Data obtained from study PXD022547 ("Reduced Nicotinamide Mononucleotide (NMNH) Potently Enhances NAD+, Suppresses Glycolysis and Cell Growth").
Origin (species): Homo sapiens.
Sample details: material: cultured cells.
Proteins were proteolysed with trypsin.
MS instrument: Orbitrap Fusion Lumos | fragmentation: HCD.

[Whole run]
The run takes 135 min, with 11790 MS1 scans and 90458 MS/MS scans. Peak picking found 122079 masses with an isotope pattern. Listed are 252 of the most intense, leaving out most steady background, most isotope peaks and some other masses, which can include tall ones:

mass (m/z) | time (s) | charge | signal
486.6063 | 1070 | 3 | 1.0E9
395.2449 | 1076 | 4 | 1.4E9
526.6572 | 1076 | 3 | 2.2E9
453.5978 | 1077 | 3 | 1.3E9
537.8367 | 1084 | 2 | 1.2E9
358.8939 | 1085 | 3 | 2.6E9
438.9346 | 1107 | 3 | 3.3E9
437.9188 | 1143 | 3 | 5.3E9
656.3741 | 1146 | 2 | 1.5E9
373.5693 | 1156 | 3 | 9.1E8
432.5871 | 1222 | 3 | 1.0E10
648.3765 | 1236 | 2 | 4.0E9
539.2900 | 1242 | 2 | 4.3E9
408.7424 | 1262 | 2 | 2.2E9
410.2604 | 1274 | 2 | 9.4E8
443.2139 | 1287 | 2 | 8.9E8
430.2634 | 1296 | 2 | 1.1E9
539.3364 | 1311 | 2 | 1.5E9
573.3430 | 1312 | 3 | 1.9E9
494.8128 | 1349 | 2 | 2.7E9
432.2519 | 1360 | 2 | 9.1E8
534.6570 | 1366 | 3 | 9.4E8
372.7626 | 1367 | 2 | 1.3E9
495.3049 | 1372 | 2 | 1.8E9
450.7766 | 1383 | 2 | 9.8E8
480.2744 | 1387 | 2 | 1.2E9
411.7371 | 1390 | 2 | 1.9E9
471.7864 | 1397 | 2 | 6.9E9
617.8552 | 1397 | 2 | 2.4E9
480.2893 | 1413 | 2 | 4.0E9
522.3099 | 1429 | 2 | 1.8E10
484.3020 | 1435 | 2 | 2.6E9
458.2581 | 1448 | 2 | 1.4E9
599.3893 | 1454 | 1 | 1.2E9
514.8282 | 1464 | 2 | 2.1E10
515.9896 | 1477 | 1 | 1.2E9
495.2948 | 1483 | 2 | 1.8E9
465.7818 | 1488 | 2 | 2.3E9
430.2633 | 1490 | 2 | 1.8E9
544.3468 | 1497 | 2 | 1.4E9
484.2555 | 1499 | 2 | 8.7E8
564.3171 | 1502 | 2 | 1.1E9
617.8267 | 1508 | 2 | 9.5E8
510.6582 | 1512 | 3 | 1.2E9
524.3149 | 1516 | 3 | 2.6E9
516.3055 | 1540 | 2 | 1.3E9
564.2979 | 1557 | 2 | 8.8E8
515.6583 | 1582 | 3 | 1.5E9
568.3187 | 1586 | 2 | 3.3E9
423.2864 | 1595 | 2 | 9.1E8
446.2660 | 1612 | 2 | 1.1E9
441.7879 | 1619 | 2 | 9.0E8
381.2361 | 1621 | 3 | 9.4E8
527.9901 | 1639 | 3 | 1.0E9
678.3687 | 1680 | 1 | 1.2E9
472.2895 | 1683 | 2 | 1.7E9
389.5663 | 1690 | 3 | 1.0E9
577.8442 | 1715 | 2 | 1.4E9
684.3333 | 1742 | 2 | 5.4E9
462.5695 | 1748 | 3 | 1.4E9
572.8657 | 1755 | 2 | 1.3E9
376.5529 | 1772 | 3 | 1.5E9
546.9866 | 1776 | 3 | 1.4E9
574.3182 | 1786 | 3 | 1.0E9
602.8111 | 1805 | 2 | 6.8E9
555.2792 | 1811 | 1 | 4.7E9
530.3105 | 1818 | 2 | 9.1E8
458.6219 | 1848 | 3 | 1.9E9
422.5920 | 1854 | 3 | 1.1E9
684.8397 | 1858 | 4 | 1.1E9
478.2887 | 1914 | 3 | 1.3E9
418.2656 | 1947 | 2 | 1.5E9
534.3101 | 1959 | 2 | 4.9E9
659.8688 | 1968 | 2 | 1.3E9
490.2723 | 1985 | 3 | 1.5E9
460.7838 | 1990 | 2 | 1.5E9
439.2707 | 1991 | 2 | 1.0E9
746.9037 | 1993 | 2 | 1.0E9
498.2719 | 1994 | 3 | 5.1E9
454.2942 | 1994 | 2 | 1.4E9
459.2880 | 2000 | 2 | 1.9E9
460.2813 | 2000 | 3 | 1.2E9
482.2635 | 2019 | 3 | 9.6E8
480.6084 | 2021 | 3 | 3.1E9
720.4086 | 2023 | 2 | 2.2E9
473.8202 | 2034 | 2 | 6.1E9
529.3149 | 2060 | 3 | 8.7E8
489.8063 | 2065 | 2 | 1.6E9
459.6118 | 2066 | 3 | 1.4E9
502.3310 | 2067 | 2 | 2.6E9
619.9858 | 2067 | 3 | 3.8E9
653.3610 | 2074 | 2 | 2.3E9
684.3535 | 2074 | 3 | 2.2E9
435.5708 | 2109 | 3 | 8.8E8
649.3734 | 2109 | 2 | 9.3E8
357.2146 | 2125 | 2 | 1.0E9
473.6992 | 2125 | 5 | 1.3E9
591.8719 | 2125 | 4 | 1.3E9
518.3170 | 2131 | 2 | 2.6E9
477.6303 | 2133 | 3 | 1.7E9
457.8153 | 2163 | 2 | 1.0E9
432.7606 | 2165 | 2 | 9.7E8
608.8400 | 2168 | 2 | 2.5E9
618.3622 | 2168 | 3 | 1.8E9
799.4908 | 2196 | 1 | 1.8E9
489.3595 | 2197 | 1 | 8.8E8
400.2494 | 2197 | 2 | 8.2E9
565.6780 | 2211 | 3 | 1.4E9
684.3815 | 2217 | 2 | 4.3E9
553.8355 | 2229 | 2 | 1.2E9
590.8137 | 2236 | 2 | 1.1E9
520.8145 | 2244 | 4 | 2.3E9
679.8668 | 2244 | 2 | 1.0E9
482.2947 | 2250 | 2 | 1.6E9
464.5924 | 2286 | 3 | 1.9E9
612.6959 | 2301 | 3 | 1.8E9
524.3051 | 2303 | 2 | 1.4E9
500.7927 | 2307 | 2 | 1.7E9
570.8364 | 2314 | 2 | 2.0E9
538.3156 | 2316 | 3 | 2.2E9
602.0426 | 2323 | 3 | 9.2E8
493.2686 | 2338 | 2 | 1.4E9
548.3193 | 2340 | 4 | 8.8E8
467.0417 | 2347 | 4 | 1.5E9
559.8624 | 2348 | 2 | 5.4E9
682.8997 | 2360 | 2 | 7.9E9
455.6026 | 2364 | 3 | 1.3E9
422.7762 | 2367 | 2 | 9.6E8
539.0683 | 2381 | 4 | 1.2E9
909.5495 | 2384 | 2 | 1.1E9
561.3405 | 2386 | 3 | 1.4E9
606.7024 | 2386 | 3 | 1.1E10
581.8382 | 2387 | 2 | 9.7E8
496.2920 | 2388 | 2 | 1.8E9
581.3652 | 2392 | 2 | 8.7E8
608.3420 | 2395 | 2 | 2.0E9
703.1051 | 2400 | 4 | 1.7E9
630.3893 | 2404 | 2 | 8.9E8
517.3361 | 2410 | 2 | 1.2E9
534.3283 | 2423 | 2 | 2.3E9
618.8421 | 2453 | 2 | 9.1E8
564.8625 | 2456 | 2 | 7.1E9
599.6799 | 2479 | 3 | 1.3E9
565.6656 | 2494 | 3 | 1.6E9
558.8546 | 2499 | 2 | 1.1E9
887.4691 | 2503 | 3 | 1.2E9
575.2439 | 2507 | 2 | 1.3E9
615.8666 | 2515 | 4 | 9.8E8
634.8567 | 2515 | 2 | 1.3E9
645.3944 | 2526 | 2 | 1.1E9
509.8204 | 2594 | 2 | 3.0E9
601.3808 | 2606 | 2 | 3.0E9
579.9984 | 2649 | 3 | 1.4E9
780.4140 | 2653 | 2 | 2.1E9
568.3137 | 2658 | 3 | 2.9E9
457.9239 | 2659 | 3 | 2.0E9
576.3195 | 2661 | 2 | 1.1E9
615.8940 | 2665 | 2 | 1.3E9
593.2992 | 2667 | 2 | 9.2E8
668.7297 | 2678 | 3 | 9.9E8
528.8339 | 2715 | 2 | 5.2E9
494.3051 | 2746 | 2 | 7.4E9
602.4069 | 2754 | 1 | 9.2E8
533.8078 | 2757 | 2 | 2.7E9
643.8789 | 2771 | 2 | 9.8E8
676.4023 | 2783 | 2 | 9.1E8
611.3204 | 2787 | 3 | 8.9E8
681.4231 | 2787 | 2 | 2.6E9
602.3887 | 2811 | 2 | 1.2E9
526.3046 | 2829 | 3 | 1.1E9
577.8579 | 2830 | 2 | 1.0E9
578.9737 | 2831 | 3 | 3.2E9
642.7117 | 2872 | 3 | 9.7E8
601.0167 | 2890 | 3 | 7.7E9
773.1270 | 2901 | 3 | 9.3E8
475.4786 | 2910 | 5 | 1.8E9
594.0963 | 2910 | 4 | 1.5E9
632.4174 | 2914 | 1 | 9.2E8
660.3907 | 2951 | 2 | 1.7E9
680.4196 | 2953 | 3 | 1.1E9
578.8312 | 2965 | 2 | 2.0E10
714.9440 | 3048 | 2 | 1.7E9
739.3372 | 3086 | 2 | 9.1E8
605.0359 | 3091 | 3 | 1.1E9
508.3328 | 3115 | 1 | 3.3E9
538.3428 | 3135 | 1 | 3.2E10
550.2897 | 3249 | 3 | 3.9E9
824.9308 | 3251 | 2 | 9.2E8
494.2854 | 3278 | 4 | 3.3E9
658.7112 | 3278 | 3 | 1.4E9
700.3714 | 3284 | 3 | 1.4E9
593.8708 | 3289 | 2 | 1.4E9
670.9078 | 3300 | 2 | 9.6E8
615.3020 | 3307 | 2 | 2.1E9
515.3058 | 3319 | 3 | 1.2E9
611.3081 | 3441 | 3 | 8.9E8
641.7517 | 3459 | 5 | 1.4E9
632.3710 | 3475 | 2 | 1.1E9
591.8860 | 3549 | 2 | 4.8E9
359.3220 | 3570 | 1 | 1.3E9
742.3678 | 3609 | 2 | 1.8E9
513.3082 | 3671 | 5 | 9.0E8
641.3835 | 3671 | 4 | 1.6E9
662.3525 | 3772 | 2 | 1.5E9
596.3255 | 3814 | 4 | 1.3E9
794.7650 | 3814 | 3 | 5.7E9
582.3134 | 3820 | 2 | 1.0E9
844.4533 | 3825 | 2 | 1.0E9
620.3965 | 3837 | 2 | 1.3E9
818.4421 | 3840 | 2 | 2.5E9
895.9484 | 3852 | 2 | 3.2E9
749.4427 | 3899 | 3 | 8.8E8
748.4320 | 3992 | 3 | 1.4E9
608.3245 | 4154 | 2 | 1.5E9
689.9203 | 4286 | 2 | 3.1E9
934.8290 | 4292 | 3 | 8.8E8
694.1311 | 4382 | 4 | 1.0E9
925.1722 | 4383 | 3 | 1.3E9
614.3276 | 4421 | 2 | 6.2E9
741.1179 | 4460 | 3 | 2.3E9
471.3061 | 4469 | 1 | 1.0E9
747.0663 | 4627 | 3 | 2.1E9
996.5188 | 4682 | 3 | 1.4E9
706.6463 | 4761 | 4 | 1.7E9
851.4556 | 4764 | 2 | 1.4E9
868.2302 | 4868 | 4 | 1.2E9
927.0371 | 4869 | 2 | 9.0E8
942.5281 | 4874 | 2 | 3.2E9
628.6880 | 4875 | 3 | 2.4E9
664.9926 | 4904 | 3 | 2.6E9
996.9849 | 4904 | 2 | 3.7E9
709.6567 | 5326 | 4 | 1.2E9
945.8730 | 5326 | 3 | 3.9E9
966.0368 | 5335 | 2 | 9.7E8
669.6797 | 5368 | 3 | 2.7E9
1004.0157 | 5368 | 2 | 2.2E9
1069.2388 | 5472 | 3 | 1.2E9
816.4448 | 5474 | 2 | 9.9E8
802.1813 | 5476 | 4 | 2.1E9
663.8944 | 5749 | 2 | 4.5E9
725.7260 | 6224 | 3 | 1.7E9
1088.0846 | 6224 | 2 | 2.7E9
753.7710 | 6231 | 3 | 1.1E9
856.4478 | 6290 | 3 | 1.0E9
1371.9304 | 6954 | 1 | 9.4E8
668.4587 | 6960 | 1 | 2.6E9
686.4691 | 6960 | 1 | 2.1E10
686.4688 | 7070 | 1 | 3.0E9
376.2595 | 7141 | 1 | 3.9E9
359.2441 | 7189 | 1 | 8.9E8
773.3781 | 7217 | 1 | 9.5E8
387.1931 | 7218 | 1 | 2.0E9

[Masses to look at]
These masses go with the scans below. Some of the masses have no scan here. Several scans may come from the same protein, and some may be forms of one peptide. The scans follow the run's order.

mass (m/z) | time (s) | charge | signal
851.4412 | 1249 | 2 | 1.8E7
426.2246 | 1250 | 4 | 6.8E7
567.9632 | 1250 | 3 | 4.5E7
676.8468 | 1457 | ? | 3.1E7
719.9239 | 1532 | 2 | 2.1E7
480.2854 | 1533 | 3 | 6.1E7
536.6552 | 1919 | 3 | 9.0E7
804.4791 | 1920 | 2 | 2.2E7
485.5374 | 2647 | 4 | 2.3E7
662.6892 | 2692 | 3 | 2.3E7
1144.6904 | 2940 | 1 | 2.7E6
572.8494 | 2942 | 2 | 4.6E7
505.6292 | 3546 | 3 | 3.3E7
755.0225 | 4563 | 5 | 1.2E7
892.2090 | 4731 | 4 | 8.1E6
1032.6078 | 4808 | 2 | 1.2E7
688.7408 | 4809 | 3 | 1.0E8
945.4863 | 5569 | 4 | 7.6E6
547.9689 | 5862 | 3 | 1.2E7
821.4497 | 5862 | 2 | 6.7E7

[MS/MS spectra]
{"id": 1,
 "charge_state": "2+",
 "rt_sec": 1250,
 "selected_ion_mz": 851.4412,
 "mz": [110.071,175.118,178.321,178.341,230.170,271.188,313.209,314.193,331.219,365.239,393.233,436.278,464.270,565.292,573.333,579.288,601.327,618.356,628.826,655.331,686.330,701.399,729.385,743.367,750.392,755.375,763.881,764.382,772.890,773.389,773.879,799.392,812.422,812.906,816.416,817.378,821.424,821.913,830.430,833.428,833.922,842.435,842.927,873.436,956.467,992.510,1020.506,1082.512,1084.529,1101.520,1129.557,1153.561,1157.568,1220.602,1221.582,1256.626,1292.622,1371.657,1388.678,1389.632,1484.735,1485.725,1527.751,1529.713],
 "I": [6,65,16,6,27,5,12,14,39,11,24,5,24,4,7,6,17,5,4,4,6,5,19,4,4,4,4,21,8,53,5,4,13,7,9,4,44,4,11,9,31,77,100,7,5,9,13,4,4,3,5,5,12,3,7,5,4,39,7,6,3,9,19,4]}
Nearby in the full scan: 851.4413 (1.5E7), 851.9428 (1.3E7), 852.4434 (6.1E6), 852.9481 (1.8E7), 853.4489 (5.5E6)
Assignments:
  175.118 y1
  331.219 y2
  655.331 y11^2
  393.233 b1
  464.270 b2
  601.327 b3
  729.385 b4
  816.416 b5
  873.436 b6
  1020.506 b7
  1157.568 b8
  579.288 b8^2
  1256.626 b9
  628.826 b9^2
  1371.657 b10
  686.330 b10^2
  1527.751 b11
  764.382 b11^2
  313.209 y2-H2O
  314.193 y2-NH3
  812.422 y6-NH3
  956.467 y8-NH3
  1084.529 y9-NH3
  1220.602 y10-H2O
  1221.582 y10-NH3
  1292.622 y11-NH3
  799.392 b5-NH3
  755.375 b11-H2O^2
  365.239 a1
  436.278 a2
  573.333 a3
  992.510 a7
  842.435 p-H2O^2
  842.927 p-NH3^2
  110.071 imm. H
  230.170 intact tag
Best hit: (tmt)-YAHQSGFHVDRR [0.99]

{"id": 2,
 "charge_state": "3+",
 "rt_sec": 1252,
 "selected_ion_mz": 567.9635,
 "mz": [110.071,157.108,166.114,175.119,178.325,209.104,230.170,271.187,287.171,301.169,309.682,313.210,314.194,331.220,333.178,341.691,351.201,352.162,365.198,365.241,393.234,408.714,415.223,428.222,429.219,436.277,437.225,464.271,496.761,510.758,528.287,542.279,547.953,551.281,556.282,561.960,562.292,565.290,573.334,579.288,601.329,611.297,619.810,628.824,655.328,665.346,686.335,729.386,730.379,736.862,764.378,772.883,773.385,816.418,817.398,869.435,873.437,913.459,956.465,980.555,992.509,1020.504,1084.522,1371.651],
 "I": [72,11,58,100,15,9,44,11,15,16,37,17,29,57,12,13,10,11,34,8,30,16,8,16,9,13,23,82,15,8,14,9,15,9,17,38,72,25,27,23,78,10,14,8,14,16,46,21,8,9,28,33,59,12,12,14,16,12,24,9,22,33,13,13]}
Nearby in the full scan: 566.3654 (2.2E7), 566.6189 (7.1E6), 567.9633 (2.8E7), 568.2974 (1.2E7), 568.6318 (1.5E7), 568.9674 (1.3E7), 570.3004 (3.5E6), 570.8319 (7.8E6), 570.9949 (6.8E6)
Same neutral mass as scan 1, in a different charge state and at about the same time. Recurring here: that scan's b6, b7, b8^2, b9^2, b10^2, y1, y2 and y11^2.
Assignments:
  175.119 y1
  331.220 y2
  166.114 y2^2
  341.691 y5^2
  415.223 y6^2
  551.281 y9^2
  619.810 y10^2
  655.328 y11^2
  393.234 b1
  464.271 b2
  601.329 b3
  301.169 b3^2
  729.386 b4
  365.198 b4^2
  816.418 b5
  408.714 b5^2
  873.437 b6
  437.225 b6^2
  1020.504 b7
  510.758 b7^2
  579.288 b8^2
  628.824 b9^2
  686.335 b10^2
  157.108 y1-H2O
  313.210 y2-H2O
  314.194 y2-NH3
  429.219 y3-NH3
  528.287 y4-NH3
  665.346 y5-NH3
  333.178 y5-NH3^2
  869.435 y7-NH3
  956.465 y8-NH3
  1084.522 y9-NH3
  542.279 y9-H2O^2
  611.297 y10-NH3^2
  428.222 b6-H2O^2
  365.241 a1
  436.277 a2
  573.334 a3
  992.509 a7
  561.960 p-H2O^3
  562.292 p-NH3^3
  209.104 int. AH
  352.162 int. HVD
  110.071 imm. H
  230.170 intact tag
Best hit: (tmt)-YAHQSGFHVDRR [0.99]

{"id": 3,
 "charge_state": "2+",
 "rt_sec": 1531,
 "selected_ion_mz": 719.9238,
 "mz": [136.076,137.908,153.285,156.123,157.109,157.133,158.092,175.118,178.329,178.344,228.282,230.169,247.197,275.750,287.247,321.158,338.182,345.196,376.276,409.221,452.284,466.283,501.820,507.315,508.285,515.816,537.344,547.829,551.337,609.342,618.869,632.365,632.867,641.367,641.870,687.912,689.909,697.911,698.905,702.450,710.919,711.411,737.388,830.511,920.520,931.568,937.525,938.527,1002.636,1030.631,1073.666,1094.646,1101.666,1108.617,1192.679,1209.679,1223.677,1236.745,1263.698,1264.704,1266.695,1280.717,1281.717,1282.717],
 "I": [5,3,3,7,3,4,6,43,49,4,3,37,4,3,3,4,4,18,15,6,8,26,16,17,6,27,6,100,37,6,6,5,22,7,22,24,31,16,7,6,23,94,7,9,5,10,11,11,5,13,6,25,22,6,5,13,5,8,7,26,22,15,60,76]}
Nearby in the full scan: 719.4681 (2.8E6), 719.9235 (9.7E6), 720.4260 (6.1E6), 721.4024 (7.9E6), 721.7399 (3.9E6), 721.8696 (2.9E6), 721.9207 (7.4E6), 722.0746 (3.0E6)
Assignments:
  175.118 y1
  338.182 y2
  409.221 y3
  508.285 y4
  609.342 y5
  737.388 y6
  1094.646 y7
  547.829 y7^2
  345.196 b1
  702.450 b2
  830.511 b3
  931.568 b4
  466.283 b4^2
  1030.631 b5
  515.816 b5^2
  1101.666 b6
  551.337 b6^2
  632.867 b7^2
  157.109 y1-H2O
  158.092 y1-NH3
  321.158 y2-NH3
  1002.636 a5
  1073.666 a6
  710.919 p-H2O^2
  711.411 p-NH3^2
  136.076 imm. Y
  230.169 intact tag
Best hit: (tmt)-DK(tmt)QTVAYR [0.99]

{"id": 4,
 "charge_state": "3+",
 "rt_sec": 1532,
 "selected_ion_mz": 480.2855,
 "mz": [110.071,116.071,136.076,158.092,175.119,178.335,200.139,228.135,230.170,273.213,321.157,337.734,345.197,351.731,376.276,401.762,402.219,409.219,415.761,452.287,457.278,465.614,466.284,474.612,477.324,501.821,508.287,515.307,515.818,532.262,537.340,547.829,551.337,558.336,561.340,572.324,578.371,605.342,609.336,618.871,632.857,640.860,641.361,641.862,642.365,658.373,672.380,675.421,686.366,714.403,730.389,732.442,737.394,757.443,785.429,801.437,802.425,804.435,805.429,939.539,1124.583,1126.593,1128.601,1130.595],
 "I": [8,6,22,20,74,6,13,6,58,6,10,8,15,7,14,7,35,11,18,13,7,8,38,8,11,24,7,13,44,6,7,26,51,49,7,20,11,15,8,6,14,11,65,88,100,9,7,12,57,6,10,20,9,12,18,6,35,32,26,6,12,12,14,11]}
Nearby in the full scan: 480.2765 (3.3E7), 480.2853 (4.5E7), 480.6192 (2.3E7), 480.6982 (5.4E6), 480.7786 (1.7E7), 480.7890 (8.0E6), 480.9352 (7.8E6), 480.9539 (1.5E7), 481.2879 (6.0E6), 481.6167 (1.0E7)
The same neutral mass as scan 3, at another charge and at about the same time. Recurring here: scan 3's b5^2, b6^2, y1, y3, y4, y5, y6 and y7^2.
Assignments:
  175.119 y1
  409.219 y3
  508.287 y4
  609.336 y5
  737.394 y6
  547.829 y7^2
  345.197 b1
  351.731 b2^2
  415.761 b3^2
  466.284 b4^2
  515.818 b5^2
  551.337 b6^2
  158.092 y1-NH3
  321.157 y2-NH3
  457.278 b4-H2O^2
  474.612 p-NH3^3
  136.076 imm. Y
  230.170 intact tag
Best hit: (tmt)-DK(tmt)QTVAYR [0.99]

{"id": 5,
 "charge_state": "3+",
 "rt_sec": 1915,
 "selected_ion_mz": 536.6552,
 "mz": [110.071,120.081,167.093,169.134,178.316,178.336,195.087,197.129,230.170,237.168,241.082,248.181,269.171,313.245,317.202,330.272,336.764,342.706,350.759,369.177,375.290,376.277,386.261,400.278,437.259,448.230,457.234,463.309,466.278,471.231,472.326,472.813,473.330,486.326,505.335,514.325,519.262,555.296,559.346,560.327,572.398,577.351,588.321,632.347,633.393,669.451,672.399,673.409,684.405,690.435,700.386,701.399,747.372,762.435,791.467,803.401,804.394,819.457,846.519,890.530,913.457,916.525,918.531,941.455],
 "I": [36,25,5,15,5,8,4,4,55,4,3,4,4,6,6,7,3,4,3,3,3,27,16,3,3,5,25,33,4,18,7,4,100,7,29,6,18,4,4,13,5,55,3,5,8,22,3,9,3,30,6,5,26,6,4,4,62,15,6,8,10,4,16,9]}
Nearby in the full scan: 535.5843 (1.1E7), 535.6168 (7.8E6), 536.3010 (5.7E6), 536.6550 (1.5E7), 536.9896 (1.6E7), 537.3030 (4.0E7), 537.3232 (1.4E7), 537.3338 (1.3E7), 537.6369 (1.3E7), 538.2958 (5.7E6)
Assignments:
  376.277 y1
  463.309 y2
  577.351 y3
  690.435 y4
  846.519 y6
  505.335 b2
  633.393 b3
  317.202 b3^2
  762.435 b4
  819.457 b5
  918.531 b6
  559.346 y3-H2O
  560.327 y3-NH3
  673.409 y4-NH3
  791.467 a5
  890.530 a6
  120.081 imm. F
  230.170 intact tag
Best hit: FK(tmt)QEGVLNSK(tmt) [0.99]

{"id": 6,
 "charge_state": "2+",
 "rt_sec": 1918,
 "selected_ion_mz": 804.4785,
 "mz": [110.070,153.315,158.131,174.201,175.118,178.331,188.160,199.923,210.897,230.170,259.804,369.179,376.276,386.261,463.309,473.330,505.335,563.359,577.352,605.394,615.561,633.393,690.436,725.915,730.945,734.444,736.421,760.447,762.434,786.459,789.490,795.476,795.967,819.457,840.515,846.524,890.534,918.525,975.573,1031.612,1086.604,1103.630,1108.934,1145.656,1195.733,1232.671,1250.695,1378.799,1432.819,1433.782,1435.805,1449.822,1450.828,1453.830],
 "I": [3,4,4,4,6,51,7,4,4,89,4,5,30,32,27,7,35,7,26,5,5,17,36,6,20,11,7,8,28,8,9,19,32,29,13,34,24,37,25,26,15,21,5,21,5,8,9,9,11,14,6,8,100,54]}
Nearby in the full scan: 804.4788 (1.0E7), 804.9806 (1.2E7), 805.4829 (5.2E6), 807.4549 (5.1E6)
Same neutral mass as scan 5, at another charge and at about the same time. The peaks in common include scan 5's b4, b5, b6, y1, y2, y3, y4 and y6.
Assignments:
  376.276 y1
  463.309 y2
  577.352 y3
  690.436 y4
  846.524 y6
  975.573 y7
  1103.630 y8
  730.945 y9^2
  505.335 b2
  633.393 b3
  762.434 b4
  819.457 b5
  918.525 b6
  1031.612 b7
  1145.656 b8
  1086.604 y8-NH3
  605.394 a3
  734.444 a4
  890.534 a6
  795.476 p-H2O^2
  795.967 p-NH3^2
  230.170 intact tag
Best hit: FK(tmt)QEGVLNSK(tmt) [0.99]

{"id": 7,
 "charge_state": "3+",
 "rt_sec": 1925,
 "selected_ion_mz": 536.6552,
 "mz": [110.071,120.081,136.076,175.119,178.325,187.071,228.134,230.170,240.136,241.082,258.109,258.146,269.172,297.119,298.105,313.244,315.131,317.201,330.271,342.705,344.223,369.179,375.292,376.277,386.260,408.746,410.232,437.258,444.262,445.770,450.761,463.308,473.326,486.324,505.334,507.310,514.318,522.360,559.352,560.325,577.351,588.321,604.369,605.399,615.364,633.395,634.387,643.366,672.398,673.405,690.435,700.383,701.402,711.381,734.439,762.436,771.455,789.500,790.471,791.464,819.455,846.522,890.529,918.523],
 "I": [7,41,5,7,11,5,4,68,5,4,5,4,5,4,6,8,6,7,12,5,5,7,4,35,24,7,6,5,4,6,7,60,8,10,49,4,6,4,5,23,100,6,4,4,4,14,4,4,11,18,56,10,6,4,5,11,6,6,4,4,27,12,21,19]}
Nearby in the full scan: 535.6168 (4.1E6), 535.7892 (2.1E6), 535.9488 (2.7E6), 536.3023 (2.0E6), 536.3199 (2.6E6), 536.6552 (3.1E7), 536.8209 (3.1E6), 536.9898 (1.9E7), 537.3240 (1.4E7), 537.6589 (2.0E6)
The same precursor as scan 5 and at about the same time. Recurring here: that scan's b4, b5, b6, y1, y2, y3, y4 and y6.
Assignments:
  376.277 y1
  463.308 y2
  577.351 y3
  690.435 y4
  789.500 y5
  846.522 y6
  505.334 b2
  633.395 b3
  317.201 b3^2
  762.436 b4
  819.455 b5
  410.232 b5^2
  918.523 b6
  560.325 y3-NH3
  673.405 y4-NH3
  450.761 b6-H2O^2
  507.310 b7-H2O^2
  605.399 a3
  734.439 a4
  791.464 a5
  890.529 a6
  187.071 int. EG
  228.134 int. LN
  258.109 int. QE
  297.119 int. QEG-H2O
  315.131 int. QEG
  486.324 int. K(tmt)Q
  615.364 int. K(tmt)QE
  120.081 imm. F
  230.170 intact tag
Best hit: FK(tmt)QEGVLNSK(tmt) [0.99]

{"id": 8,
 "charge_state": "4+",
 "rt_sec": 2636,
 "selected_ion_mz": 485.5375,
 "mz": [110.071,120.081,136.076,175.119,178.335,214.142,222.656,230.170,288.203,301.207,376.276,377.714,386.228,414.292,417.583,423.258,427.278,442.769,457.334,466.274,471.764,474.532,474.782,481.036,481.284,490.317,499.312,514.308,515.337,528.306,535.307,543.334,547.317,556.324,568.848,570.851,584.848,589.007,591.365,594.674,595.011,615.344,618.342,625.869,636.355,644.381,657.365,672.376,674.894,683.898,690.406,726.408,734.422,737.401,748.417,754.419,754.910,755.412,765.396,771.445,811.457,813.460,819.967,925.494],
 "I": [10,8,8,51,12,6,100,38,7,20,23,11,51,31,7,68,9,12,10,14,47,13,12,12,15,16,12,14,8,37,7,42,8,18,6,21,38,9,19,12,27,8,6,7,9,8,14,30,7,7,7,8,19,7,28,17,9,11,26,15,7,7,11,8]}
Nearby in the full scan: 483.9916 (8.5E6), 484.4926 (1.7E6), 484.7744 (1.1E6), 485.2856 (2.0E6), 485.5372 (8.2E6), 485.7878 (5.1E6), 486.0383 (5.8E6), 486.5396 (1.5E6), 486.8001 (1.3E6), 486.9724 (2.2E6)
Assignments:
  175.119 y1
  222.656 y3^2
  771.445 y6
  386.228 y6^2
  442.769 y7^2
  499.312 y8^2
  423.258 y10^3
  466.274 y11^3
  819.967 y13^2
  301.207 b1
  414.292 b2
  543.334 b3
  672.376 b4
  471.764 b6^2
  528.306 b7^2
  584.848 b8^2
  683.898 b10^2
  748.417 b11^2
  589.007 b13^3
  427.278 y3-NH3
  214.142 y3-NH3^2
  556.324 y4-NH3
  657.365 y5-NH3
  754.419 y6-NH3
  377.714 y6-NH3^2
  568.848 y9-NH3^2
  625.869 y10-NH3^2
  754.910 y12-NH3^2
  811.457 y13-NH3^2
  925.494 b6-NH3
  674.894 b10-H2O^2
  515.337 a3
  644.381 a4
  481.036 p-H2O^4
  481.284 p-NH3^4
  230.170 intact tag
  755.412 y12-NH3^2 iso1
Best hit: (tmt)-ALEENRLIPTELRR [0.99]
Probable second peptide in the scan: (tmt)-FSATEVTNK(tmt) [z=3] - y1 376.276, y2 490.317, b3 535.307, y3 591.365, b4 636.355, b5 765.396

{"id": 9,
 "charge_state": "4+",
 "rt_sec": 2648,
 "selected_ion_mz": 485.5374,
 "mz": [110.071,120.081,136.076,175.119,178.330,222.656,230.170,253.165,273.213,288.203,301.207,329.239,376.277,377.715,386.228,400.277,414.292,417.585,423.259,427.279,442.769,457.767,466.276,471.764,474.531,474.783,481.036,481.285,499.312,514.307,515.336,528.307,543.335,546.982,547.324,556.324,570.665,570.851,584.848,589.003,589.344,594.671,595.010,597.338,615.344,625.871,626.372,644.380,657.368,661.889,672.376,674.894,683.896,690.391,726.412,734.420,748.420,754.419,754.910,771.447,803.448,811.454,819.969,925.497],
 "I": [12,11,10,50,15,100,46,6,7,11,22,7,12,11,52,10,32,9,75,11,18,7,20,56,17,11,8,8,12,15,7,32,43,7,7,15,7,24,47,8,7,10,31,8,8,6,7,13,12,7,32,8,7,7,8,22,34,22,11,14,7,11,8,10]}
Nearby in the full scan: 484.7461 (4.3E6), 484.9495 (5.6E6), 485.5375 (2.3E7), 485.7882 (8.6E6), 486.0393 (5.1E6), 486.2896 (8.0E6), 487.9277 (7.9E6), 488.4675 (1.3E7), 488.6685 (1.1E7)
Same precursor as scan 8 and at about the same time. Shared peaks include that scan's y3^2, y6, y6^2, y7^2, y8^2, y10^3, y11^3 and y13^2.
Assignments:
  175.119 y1
  222.656 y3^2
  771.447 y6
  386.228 y6^2
  442.769 y7^2
  499.312 y8^2
  423.259 y10^3
  466.276 y11^3
  819.969 y13^2
  546.982 y13^3
  301.207 b1
  414.292 b2
  543.335 b3
  672.376 b4
  471.764 b6^2
  528.307 b7^2
  584.848 b8^2
  683.896 b10^2
  748.420 b11^2
  427.279 y3-NH3
  556.324 y4-NH3
  657.368 y5-NH3
  754.419 y6-NH3
  377.715 y6-NH3^2
  625.871 y10-NH3^2
  690.391 y11-NH3^2
  754.910 y12-NH3^2
  811.454 y13-NH3^2
  925.497 b6-NH3
  674.894 b10-H2O^2
  273.213 a1
  515.336 a3
  644.380 a4
  481.036 p-H2O^4
  481.285 p-NH3^4
  597.338 int. PTELR
  230.170 intact tag
  626.372 y10-NH3^2 iso1
Best hit: (tmt)-ALEENRLIPTELRR [0.99]

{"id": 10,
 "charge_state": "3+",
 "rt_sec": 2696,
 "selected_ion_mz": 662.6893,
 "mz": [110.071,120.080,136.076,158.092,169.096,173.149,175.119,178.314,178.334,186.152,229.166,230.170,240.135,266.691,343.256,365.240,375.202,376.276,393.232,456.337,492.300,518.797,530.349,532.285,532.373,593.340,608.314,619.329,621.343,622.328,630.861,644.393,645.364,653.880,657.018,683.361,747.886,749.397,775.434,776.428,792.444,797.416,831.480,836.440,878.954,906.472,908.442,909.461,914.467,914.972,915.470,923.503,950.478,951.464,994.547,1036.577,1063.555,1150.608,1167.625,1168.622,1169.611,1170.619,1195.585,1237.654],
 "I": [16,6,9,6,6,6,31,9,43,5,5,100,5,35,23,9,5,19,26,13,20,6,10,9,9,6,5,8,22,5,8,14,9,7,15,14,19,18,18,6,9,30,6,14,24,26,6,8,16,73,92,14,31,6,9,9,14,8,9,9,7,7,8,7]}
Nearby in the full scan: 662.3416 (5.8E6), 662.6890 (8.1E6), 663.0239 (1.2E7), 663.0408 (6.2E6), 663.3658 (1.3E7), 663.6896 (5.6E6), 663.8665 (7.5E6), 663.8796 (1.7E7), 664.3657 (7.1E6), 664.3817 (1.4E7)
Assignments:
  175.119 y1
  532.373 y2
  266.691 y2^2
  792.444 y4
  923.503 y5
  1036.577 y6
  518.797 y6^2
  1150.608 y7
  1237.654 y8
  619.329 y8^2
  683.361 y9^2
  747.886 y10^2
  797.416 y11^2
  393.232 b1
  492.300 b2
  621.343 b3
  749.397 b4
  836.440 b5
  950.478 b6
  1063.555 b7
  906.472 b11^2
  158.092 y1-NH3
  644.393 y3-NH3
  775.434 y4-NH3
  365.240 a1
  593.340 a3
  657.018 p-NH3^3
  136.076 imm. Y
  230.170 intact tag
Best hit: (tmt)-YVEQSNLMMEK(tmt)R [0.99]

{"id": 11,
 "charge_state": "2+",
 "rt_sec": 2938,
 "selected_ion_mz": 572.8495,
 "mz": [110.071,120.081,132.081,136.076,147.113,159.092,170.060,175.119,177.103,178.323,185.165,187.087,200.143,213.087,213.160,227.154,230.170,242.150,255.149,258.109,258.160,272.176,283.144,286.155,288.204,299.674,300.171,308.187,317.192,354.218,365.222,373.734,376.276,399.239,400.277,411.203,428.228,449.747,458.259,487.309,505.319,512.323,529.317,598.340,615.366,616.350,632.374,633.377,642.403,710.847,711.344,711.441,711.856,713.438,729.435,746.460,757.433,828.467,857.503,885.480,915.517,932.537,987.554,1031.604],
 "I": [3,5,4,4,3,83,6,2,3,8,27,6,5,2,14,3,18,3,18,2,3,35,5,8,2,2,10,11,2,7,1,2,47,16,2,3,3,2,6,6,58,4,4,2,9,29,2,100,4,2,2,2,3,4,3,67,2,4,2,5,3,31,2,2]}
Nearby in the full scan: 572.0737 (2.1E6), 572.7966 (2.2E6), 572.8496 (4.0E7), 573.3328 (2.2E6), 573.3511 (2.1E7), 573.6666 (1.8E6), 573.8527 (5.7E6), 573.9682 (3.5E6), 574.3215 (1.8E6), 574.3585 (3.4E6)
Assignments:
  376.276 y1
  505.319 y2
  633.377 y3
  746.460 y4
  373.734 y4^2
  932.537 y5
  1031.604 y6
  213.160 b2
  399.239 b3
  512.323 b4
  487.309 y2-H2O
  615.366 y3-H2O
  616.350 y3-NH3
  729.435 y4-NH3
  365.222 y4-NH3^2
  915.517 y5-NH3
  458.259 y5-NH3^2
  185.165 a2
  242.150 int. LQ
  258.109 int. QE
  258.160 int. VW-CO
  272.176 int. WL-CO
  286.155 int. VW
  300.171 int. WL
  428.228 int. WLQ
  159.092 imm. W
  230.170 intact tag
Best hit: IVWLQEK(tmt) [0.99]

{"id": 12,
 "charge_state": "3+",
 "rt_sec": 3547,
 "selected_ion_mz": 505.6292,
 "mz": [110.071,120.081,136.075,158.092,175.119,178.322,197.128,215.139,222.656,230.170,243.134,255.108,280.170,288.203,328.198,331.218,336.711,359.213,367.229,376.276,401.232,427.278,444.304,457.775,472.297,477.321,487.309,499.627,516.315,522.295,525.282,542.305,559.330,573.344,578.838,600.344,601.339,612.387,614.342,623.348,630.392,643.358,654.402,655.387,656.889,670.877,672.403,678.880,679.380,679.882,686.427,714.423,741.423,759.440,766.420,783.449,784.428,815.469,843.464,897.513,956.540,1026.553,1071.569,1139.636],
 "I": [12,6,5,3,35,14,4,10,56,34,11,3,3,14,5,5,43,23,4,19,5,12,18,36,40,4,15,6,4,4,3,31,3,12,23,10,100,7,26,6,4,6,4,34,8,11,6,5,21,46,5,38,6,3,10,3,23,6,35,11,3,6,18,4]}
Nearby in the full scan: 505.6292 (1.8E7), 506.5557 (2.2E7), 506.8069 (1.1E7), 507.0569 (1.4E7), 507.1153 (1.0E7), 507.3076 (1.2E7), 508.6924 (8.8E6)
Assignments:
  175.119 y1
  288.203 y2
  444.304 y3
  222.656 y3^2
  559.330 y4
  280.170 y4^2
  336.711 y5^2
  401.232 y6^2
  457.775 y7^2
  522.295 y8^2
  578.838 y9^2
  359.213 b1
  472.297 b2
  601.339 b3
  714.423 b4
  843.464 b5
  1071.569 b7
  614.342 b8^2
  158.092 y1-NH3
  427.278 y3-NH3
  542.305 y4-NH3
  654.402 y5-H2O
  655.387 y5-NH3
  328.198 y5-NH3^2
  783.449 y6-H2O
  784.428 y6-NH3
  897.513 y7-NH3
  1026.553 y8-NH3
  1139.636 y9-NH3
  331.218 a1
  573.344 a3
  686.427 a4
  815.469 a5
  499.627 p-H2O^3
  215.139 int. LE-CO
  243.134 int. LE
  230.170 intact tag
Best hit: (tmt)-ELELELDRLR [0.99]

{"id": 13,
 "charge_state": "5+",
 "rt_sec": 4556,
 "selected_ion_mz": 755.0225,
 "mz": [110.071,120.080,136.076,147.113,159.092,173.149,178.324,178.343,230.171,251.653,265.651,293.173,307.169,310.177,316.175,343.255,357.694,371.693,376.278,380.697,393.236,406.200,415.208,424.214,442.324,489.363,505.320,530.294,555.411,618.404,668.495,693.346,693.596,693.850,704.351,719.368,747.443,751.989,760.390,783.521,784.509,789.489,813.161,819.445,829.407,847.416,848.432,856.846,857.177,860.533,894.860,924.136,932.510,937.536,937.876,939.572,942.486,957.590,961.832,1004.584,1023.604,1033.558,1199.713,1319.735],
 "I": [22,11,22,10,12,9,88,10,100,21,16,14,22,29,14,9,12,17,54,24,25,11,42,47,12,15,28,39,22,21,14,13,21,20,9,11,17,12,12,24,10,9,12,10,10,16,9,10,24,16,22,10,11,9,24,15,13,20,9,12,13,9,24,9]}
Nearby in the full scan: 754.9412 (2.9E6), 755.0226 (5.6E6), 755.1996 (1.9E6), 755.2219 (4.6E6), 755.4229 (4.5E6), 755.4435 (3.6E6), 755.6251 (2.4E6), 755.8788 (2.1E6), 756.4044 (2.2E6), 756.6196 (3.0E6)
Assignments:
  376.278 y1
  505.320 y2
  618.404 y3
  747.443 y4
  860.533 y5
  1023.604 y6
  813.161 y14^3
  856.846 y15^3
  894.860 y16^3
  937.536 y17^3
  393.236 b1
  530.294 b2
  265.651 b2^2
  316.175 b3^2
  760.390 b4
  380.697 b4^2
  847.416 b5
  424.214 b5^2
  307.169 b3-H2O^2
  371.693 b4-H2O^2
  829.407 b5-H2O
  415.208 b5-H2O^2
  942.486 b6-H2O
  406.200 int. EYL
  110.071 imm. H
  136.076 imm. Y
  230.171 intact tag
  857.177 y15^3 iso1
  937.876 y17^3 iso1
Best hit: (tmt)-YHTESLQNMSK(tmt)QELIK(tmt)EYLELEK(tmt) selected as M+1 [0.98]

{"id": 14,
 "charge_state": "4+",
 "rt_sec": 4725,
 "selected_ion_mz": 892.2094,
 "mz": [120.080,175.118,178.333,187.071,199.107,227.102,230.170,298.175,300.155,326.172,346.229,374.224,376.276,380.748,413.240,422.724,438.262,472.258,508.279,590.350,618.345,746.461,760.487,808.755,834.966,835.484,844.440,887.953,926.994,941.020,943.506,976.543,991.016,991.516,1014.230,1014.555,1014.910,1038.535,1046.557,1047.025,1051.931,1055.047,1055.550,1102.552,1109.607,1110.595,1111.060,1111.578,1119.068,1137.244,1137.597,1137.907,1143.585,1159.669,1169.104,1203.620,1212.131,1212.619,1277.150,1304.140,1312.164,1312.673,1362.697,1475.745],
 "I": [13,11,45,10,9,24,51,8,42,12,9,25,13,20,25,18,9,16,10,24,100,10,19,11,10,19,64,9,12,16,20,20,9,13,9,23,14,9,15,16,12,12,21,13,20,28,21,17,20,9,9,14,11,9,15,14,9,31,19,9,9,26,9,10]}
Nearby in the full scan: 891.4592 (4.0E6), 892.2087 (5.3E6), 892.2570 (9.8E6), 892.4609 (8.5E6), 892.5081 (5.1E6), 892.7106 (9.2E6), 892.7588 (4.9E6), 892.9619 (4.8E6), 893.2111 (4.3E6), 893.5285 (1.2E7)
Assignments:
  175.118 y1
  760.487 y4
  380.748 y4^2
  438.262 y5^2
  508.279 y10^3
  991.016 y14^2
  1055.047 y15^2
  1119.068 y16^2
  1212.131 y18^2
  1312.164 y20^2
  374.224 b2
  618.345 b4
  844.440 b6
  943.506 b7
  1014.555 b8
  1143.585 b9
  1203.620 y18-NH3^2
  1212.619 b10-H2O
  346.229 a2
  590.350 a4
  887.953 p-NH3^4
  300.155 int. EVA
  326.172 int. PEV
  120.080 imm. F
  230.170 intact tag
  991.516 y14^2 iso1
  1055.550 y15^2 iso1
  1312.673 y20^2 iso1
Best hit: (tmt)-GSPFPEVAESVQQELESYRAQEDEVK(tmt)R [0.99]

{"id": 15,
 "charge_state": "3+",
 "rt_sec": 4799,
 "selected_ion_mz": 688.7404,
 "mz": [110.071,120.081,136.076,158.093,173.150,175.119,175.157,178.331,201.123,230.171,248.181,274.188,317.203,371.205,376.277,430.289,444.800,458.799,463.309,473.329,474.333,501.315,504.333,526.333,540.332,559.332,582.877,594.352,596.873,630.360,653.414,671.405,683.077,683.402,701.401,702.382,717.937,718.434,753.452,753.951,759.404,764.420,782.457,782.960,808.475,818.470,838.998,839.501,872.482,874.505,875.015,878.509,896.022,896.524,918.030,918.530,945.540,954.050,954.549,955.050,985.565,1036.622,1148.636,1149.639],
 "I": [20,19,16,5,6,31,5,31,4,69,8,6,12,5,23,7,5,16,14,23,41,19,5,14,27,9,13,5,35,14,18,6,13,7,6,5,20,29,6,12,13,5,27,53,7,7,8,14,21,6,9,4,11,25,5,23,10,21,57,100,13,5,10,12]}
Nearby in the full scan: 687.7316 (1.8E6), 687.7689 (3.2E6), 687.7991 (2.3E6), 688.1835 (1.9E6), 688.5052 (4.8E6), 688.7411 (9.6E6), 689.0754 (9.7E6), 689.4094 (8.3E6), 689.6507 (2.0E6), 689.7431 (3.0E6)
Assignments:
  175.119 y1
  274.188 y2
  501.315 y4
  630.360 y5
  759.404 y6
  872.482 y7
  985.565 y8
  1148.636 y9
  753.452 y10^2
  874.505 y12^2
  317.203 b1
  430.289 b2
  559.332 b3
  458.799 b4^2
  540.332 b5^2
  596.873 b6^2
  653.414 b7^2
  717.937 b8^2
  782.457 b9^2
  838.998 b10^2
  896.022 b11^2
  158.093 y1-NH3
  371.205 y3-NH3
  683.077 p-NH3^3
  136.076 imm. Y
  230.171 intact tag
  718.434 b8^2 iso1
  839.501 b10^2 iso1
  1149.639 y9 iso1
Best hit: (tmt)-SLEK(tmt)YIIEELNVR [0.99]

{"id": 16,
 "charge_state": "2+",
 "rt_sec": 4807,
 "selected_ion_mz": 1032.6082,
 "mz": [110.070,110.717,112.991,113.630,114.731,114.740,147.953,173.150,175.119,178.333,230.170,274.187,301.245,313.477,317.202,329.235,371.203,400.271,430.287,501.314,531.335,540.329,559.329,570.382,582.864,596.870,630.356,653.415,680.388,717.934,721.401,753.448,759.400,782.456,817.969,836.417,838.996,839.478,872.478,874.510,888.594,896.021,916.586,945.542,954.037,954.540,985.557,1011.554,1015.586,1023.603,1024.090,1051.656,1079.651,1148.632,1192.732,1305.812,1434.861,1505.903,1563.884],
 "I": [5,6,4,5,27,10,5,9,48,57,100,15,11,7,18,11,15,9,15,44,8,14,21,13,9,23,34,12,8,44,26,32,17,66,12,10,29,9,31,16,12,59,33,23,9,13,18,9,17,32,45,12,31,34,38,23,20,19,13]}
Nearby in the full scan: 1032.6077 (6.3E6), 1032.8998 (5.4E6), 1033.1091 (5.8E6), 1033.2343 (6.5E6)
Same neutral mass as scan 15, in a different charge state and at about the same time. Shared peaks include scan 15's y2, y4, y5, y6, y7, y9, y10^2 and y12^2.
Assignments:
  175.119 y1
  274.187 y2
  501.314 y4
  630.356 y5
  759.400 y6
  872.478 y7
  1148.632 y9
  753.448 y10^2
  817.969 y11^2
  874.510 y12^2
  317.202 b1
  430.287 b2
  559.329 b3
  916.586 b4
  1079.651 b5
  1192.732 b6
  596.870 b6^2
  1305.812 b7
  653.415 b7^2
  1434.861 b8
  717.934 b8^2
  782.456 b9^2
  838.996 b10^2
  896.021 b11^2
  371.203 y3-NH3
  531.335 a3
  888.594 a4
  1051.656 a5
  1023.603 p-H2O^2
  1024.090 p-NH3^2
  230.170 intact tag
Best hit: (tmt)-SLEK(tmt)YIIEELNVR [0.99]

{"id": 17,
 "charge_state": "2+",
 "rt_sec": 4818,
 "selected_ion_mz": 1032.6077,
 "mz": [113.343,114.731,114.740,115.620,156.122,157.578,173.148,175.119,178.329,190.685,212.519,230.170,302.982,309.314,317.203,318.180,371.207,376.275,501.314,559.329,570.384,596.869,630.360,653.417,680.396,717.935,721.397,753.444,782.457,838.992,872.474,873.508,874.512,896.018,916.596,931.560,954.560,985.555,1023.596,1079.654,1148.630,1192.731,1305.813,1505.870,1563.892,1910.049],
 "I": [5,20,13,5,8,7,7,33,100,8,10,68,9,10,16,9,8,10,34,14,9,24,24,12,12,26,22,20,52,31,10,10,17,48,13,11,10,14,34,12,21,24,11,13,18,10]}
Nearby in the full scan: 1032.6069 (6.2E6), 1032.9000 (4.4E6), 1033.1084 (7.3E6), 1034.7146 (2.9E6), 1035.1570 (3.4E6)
The same precursor as scan 16 and at about the same time. The peaks in common include that scan's b11^2, y1, y4, y5, y7, y9, y10^2 and y12^2.
Assignments:
  175.119 y1
  501.314 y4
  630.360 y5
  872.474 y7
  985.555 y8
  1148.630 y9
  1505.870 y10
  753.444 y10^2
  874.512 y12^2
  317.203 b1
  559.329 b3
  916.596 b4
  1079.654 b5
  1192.731 b6
  596.869 b6^2
  1305.813 b7
  653.417 b7^2
  717.935 b8^2
  1563.892 b9
  782.457 b9^2
  838.992 b10^2
  896.018 b11^2
  371.207 y3-NH3
  1023.596 p-H2O^2
  230.170 intact tag
Best hit: (tmt)-SLEK(tmt)YIIEELNVR [0.99]

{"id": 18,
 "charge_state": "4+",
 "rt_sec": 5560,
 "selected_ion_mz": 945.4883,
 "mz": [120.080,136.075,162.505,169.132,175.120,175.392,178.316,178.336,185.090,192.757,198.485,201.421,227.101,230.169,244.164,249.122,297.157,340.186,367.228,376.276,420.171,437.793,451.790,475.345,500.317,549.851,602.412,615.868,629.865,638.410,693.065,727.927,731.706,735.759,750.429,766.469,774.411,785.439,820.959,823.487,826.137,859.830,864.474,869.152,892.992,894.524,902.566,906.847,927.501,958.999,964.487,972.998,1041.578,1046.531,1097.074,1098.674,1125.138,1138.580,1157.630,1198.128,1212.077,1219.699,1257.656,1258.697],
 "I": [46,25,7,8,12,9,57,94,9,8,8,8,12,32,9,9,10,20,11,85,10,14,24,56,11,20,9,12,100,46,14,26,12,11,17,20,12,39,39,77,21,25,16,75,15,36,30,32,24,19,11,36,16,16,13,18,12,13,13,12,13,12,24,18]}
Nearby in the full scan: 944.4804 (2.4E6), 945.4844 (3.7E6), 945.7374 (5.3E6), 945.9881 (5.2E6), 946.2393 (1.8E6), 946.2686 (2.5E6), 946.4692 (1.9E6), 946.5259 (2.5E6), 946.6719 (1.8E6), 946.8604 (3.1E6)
Assignments:
  376.276 y1
  475.345 y2
  638.410 y3
  766.469 y4
  823.487 y5
  894.524 y6
  1257.656 y9
  902.566 b4
  451.790 b4^2
  500.317 b5^2
  549.851 b6^2
  629.865 b7^2
  727.927 b9^2
  785.439 b10^2
  820.959 b11^2
  864.474 b12^2
  892.992 b13^2
  972.998 b14^2
  1046.531 b15^2
  964.487 b14-NH3^2
  1138.580 b17-H2O^2
  249.122 int. FT
  120.080 imm. F
  136.075 imm. Y
  230.169 intact tag
Best hit: (tmt)-K(tmt)DSLPVC(cam)PVDASGC(cam)FTTEVTDFAGQYVK(tmt) [0.99]

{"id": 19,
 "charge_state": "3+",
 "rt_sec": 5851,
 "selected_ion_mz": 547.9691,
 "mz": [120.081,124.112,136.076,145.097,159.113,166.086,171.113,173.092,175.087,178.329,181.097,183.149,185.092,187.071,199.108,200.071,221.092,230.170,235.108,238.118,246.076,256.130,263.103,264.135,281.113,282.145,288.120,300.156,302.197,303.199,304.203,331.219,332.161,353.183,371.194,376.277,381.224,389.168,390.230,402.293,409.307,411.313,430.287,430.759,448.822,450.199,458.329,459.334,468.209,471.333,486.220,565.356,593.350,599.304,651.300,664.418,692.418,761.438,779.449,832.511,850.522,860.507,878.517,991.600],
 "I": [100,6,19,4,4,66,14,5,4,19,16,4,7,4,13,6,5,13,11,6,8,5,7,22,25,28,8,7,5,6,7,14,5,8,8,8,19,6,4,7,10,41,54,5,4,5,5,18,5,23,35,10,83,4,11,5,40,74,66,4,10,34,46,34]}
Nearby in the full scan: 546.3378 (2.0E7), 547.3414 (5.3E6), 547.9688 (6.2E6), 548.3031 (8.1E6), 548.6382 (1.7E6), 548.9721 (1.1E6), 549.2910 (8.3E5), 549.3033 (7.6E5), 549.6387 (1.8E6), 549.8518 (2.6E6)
Assignments:
  166.086 y1
  281.113 y2
  651.300 y6
  331.219 b1
  430.287 b2
  593.350 b3
  692.418 b4
  779.449 b5
  878.517 b6
  991.600 b7
  263.103 y2-H2O
  761.438 b5-H2O
  860.507 b6-H2O
  402.293 a2
  565.356 a3
  664.418 a4
  850.522 a6
  145.097 int. TA-CO
  171.113 int. PT-CO
  173.092 int. TA
  181.097 int. PT-H2O
  187.071 int. AD
  199.108 int. PT
  282.145 int. PTT-H2O
  288.120 int. TAD
  300.156 int. PTT
  371.194 int. PTTA
  389.168 int. TTAD
  486.220 int. PTTAD
  120.081 imm. F
  136.076 imm. Y
  230.170 intact tag
Best hit: (tmt)-TVYVSVLPTTADF [0.99]

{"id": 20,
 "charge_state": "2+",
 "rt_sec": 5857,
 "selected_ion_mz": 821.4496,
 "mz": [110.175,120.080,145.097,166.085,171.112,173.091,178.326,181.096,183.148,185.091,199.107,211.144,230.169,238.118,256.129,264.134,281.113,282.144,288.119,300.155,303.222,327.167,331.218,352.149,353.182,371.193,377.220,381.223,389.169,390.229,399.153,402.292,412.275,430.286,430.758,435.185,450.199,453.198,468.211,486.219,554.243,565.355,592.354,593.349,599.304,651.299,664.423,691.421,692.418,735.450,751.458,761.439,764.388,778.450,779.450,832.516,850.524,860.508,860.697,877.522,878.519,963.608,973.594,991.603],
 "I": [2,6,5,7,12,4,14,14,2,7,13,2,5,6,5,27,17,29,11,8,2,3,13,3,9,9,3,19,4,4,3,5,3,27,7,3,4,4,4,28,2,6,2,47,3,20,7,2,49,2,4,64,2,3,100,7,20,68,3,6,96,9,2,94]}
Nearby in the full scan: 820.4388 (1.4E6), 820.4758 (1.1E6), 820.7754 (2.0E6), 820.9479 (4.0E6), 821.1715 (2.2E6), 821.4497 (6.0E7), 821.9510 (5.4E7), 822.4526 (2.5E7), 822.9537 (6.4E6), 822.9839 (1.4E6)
Same neutral mass as scan 19, at another charge and at about the same time. Shared peaks include that scan's b3, b4, b5, b6, b7, y1, y2 and y6.
Assignments:
  166.085 y1
  281.113 y2
  352.149 y3
  453.198 y4
  554.243 y5
  651.299 y6
  764.388 y7
  331.218 b1
  430.286 b2
  593.349 b3
  692.418 b4
  779.450 b5
  878.519 b6
  991.603 b7
  435.185 y4-H2O
  412.275 b2-H2O
  761.439 b5-H2O
  860.508 b6-H2O
  973.594 b7-H2O
  303.222 a1
  402.292 a2
  565.355 a3
  664.423 a4
  751.458 a5
  850.524 a6
  963.608 a7
  145.097 int. TA-CO
  171.112 int. PT-CO
  173.091 int. TA
  181.096 int. PT-H2O
  183.148 int. LP-CO
  199.107 int. PT
  211.144 int. LP
  282.144 int. PTT-H2O
  288.119 int. TAD
  300.155 int. PTT
  371.193 int. PTTA
  389.169 int. TTAD
  486.219 int. PTTAD
  120.080 imm. F
  230.169 intact tag
Best hit: (tmt)-TVYVSVLPTTADF [0.99]

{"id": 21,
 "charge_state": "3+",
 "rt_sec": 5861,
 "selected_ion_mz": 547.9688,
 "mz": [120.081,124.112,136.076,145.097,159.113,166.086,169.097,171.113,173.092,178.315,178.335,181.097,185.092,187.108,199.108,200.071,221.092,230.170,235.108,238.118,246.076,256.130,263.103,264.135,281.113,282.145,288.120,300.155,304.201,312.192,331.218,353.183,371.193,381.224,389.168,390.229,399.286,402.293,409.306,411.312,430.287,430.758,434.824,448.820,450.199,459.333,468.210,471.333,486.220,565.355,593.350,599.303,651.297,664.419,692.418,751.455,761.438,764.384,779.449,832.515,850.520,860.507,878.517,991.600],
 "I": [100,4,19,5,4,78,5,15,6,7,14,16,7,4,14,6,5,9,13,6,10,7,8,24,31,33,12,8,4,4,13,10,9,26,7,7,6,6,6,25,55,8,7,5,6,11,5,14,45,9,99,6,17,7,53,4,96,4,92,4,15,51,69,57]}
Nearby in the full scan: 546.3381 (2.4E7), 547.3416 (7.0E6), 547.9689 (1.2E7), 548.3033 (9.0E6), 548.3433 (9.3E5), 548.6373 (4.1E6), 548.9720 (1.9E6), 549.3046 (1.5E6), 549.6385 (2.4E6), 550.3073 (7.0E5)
Same neutral mass as scan 20, in a different charge state and at about the same time. Recurring here: that scan's b4, b5, b6, b7, y1, y2, y6 and y7.
Assignments:
  166.086 y1
  281.113 y2
  651.297 y6
  764.384 y7
  331.218 b1
  430.287 b2
  593.350 b3
  692.418 b4
  779.449 b5
  878.517 b6
  991.600 b7
  263.103 y2-H2O
  761.438 b5-H2O
  860.507 b6-H2O
  402.293 a2
  565.355 a3
  664.419 a4
  751.455 a5
  850.520 a6
  145.097 int. TA-CO
  159.113 int. VS-CO
  169.097 int. VS-H2O
  171.113 int. PT-CO
  173.092 int. TA
  181.097 int. PT-H2O
  187.108 int. VS
  199.108 int. PT
  282.145 int. PTT-H2O
  288.120 int. TAD
  300.155 int. PTT
  312.192 int. LPT
  371.193 int. PTTA
  389.168 int. TTAD
  486.220 int. PTTAD
  120.081 imm. F
  136.076 imm. Y
  230.170 intact tag
Best hit: (tmt)-TVYVSVLPTTADF [0.99]

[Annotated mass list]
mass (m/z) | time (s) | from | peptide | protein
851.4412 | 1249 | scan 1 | (tmt)-YAHQSGFHVDRR | IARS1
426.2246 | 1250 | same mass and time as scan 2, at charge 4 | (tmt)-YAHQSGFHVDRR | IARS1
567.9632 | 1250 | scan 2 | (tmt)-YAHQSGFHVDRR | IARS1
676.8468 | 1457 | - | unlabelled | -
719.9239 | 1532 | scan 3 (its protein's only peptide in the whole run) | (tmt)-DK(tmt)QTVAYR | SIAE (rests on one peptide)
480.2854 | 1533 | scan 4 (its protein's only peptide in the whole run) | (tmt)-DK(tmt)QTVAYR | SIAE (rests on one peptide)
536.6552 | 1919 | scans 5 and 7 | FK(tmt)QEGVLNSK(tmt) | THOP1
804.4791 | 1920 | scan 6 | FK(tmt)QEGVLNSK(tmt) | THOP1
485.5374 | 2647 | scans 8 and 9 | (tmt)-ALEENRLIPTELRR | IMP4
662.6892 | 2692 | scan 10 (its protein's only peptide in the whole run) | (tmt)-YVEQSNLMMEK(tmt)R | FKBP15 (rests on one peptide)
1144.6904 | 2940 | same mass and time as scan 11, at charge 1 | IVWLQEK(tmt) | THOP1
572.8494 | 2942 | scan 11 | IVWLQEK(tmt) | THOP1
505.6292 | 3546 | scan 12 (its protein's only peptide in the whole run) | (tmt)-ELELELDRLR | HEXIM1 (rests on one peptide)
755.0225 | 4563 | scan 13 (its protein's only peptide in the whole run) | (tmt)-YHTESLQNMSK(tmt)QELIK(tmt)EYLELEK(tmt) selected as M+1 | HEXIM1 (rests on one peptide)
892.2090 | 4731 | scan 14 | (tmt)-GSPFPEVAESVQQELESYRAQEDEVK(tmt)R | SCFD1
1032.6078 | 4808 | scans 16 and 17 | (tmt)-SLEK(tmt)YIIEELNVR | IARS1
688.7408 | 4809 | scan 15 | (tmt)-SLEK(tmt)YIIEELNVR | IARS1
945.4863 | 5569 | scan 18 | (tmt)-K(tmt)DSLPVC(cam)PVDASGC(cam)FTTEVTDFAGQYVK(tmt) | IARS1
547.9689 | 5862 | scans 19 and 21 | (tmt)-TVYVSVLPTTADF | IARS1
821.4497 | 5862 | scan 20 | (tmt)-TVYVSVLPTTADF | IARS1

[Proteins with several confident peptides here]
- Scans 1, 2, 15, 16, 17, 18, 19, 20 and 21: 4 peptides of Isoleucine--tRNA ligase, cytoplasmic (IARS1, P41252). These scans cover residues 71-82, 344-371, 865-877 and 1250-1262 of its 1262 residues.
- Scans 5, 6, 7 and 11: 2 peptides of Thimet oligopeptidase (THOP1, P52888). These scans cover residues 122-128 and 627-636 of its 689 residues.
- Scans 12 and 13: 2 peptides of Protein HEXIM1 (HEXIM1, O94992). These scans cover residues 274-296 and 324-333 of its 359 residues.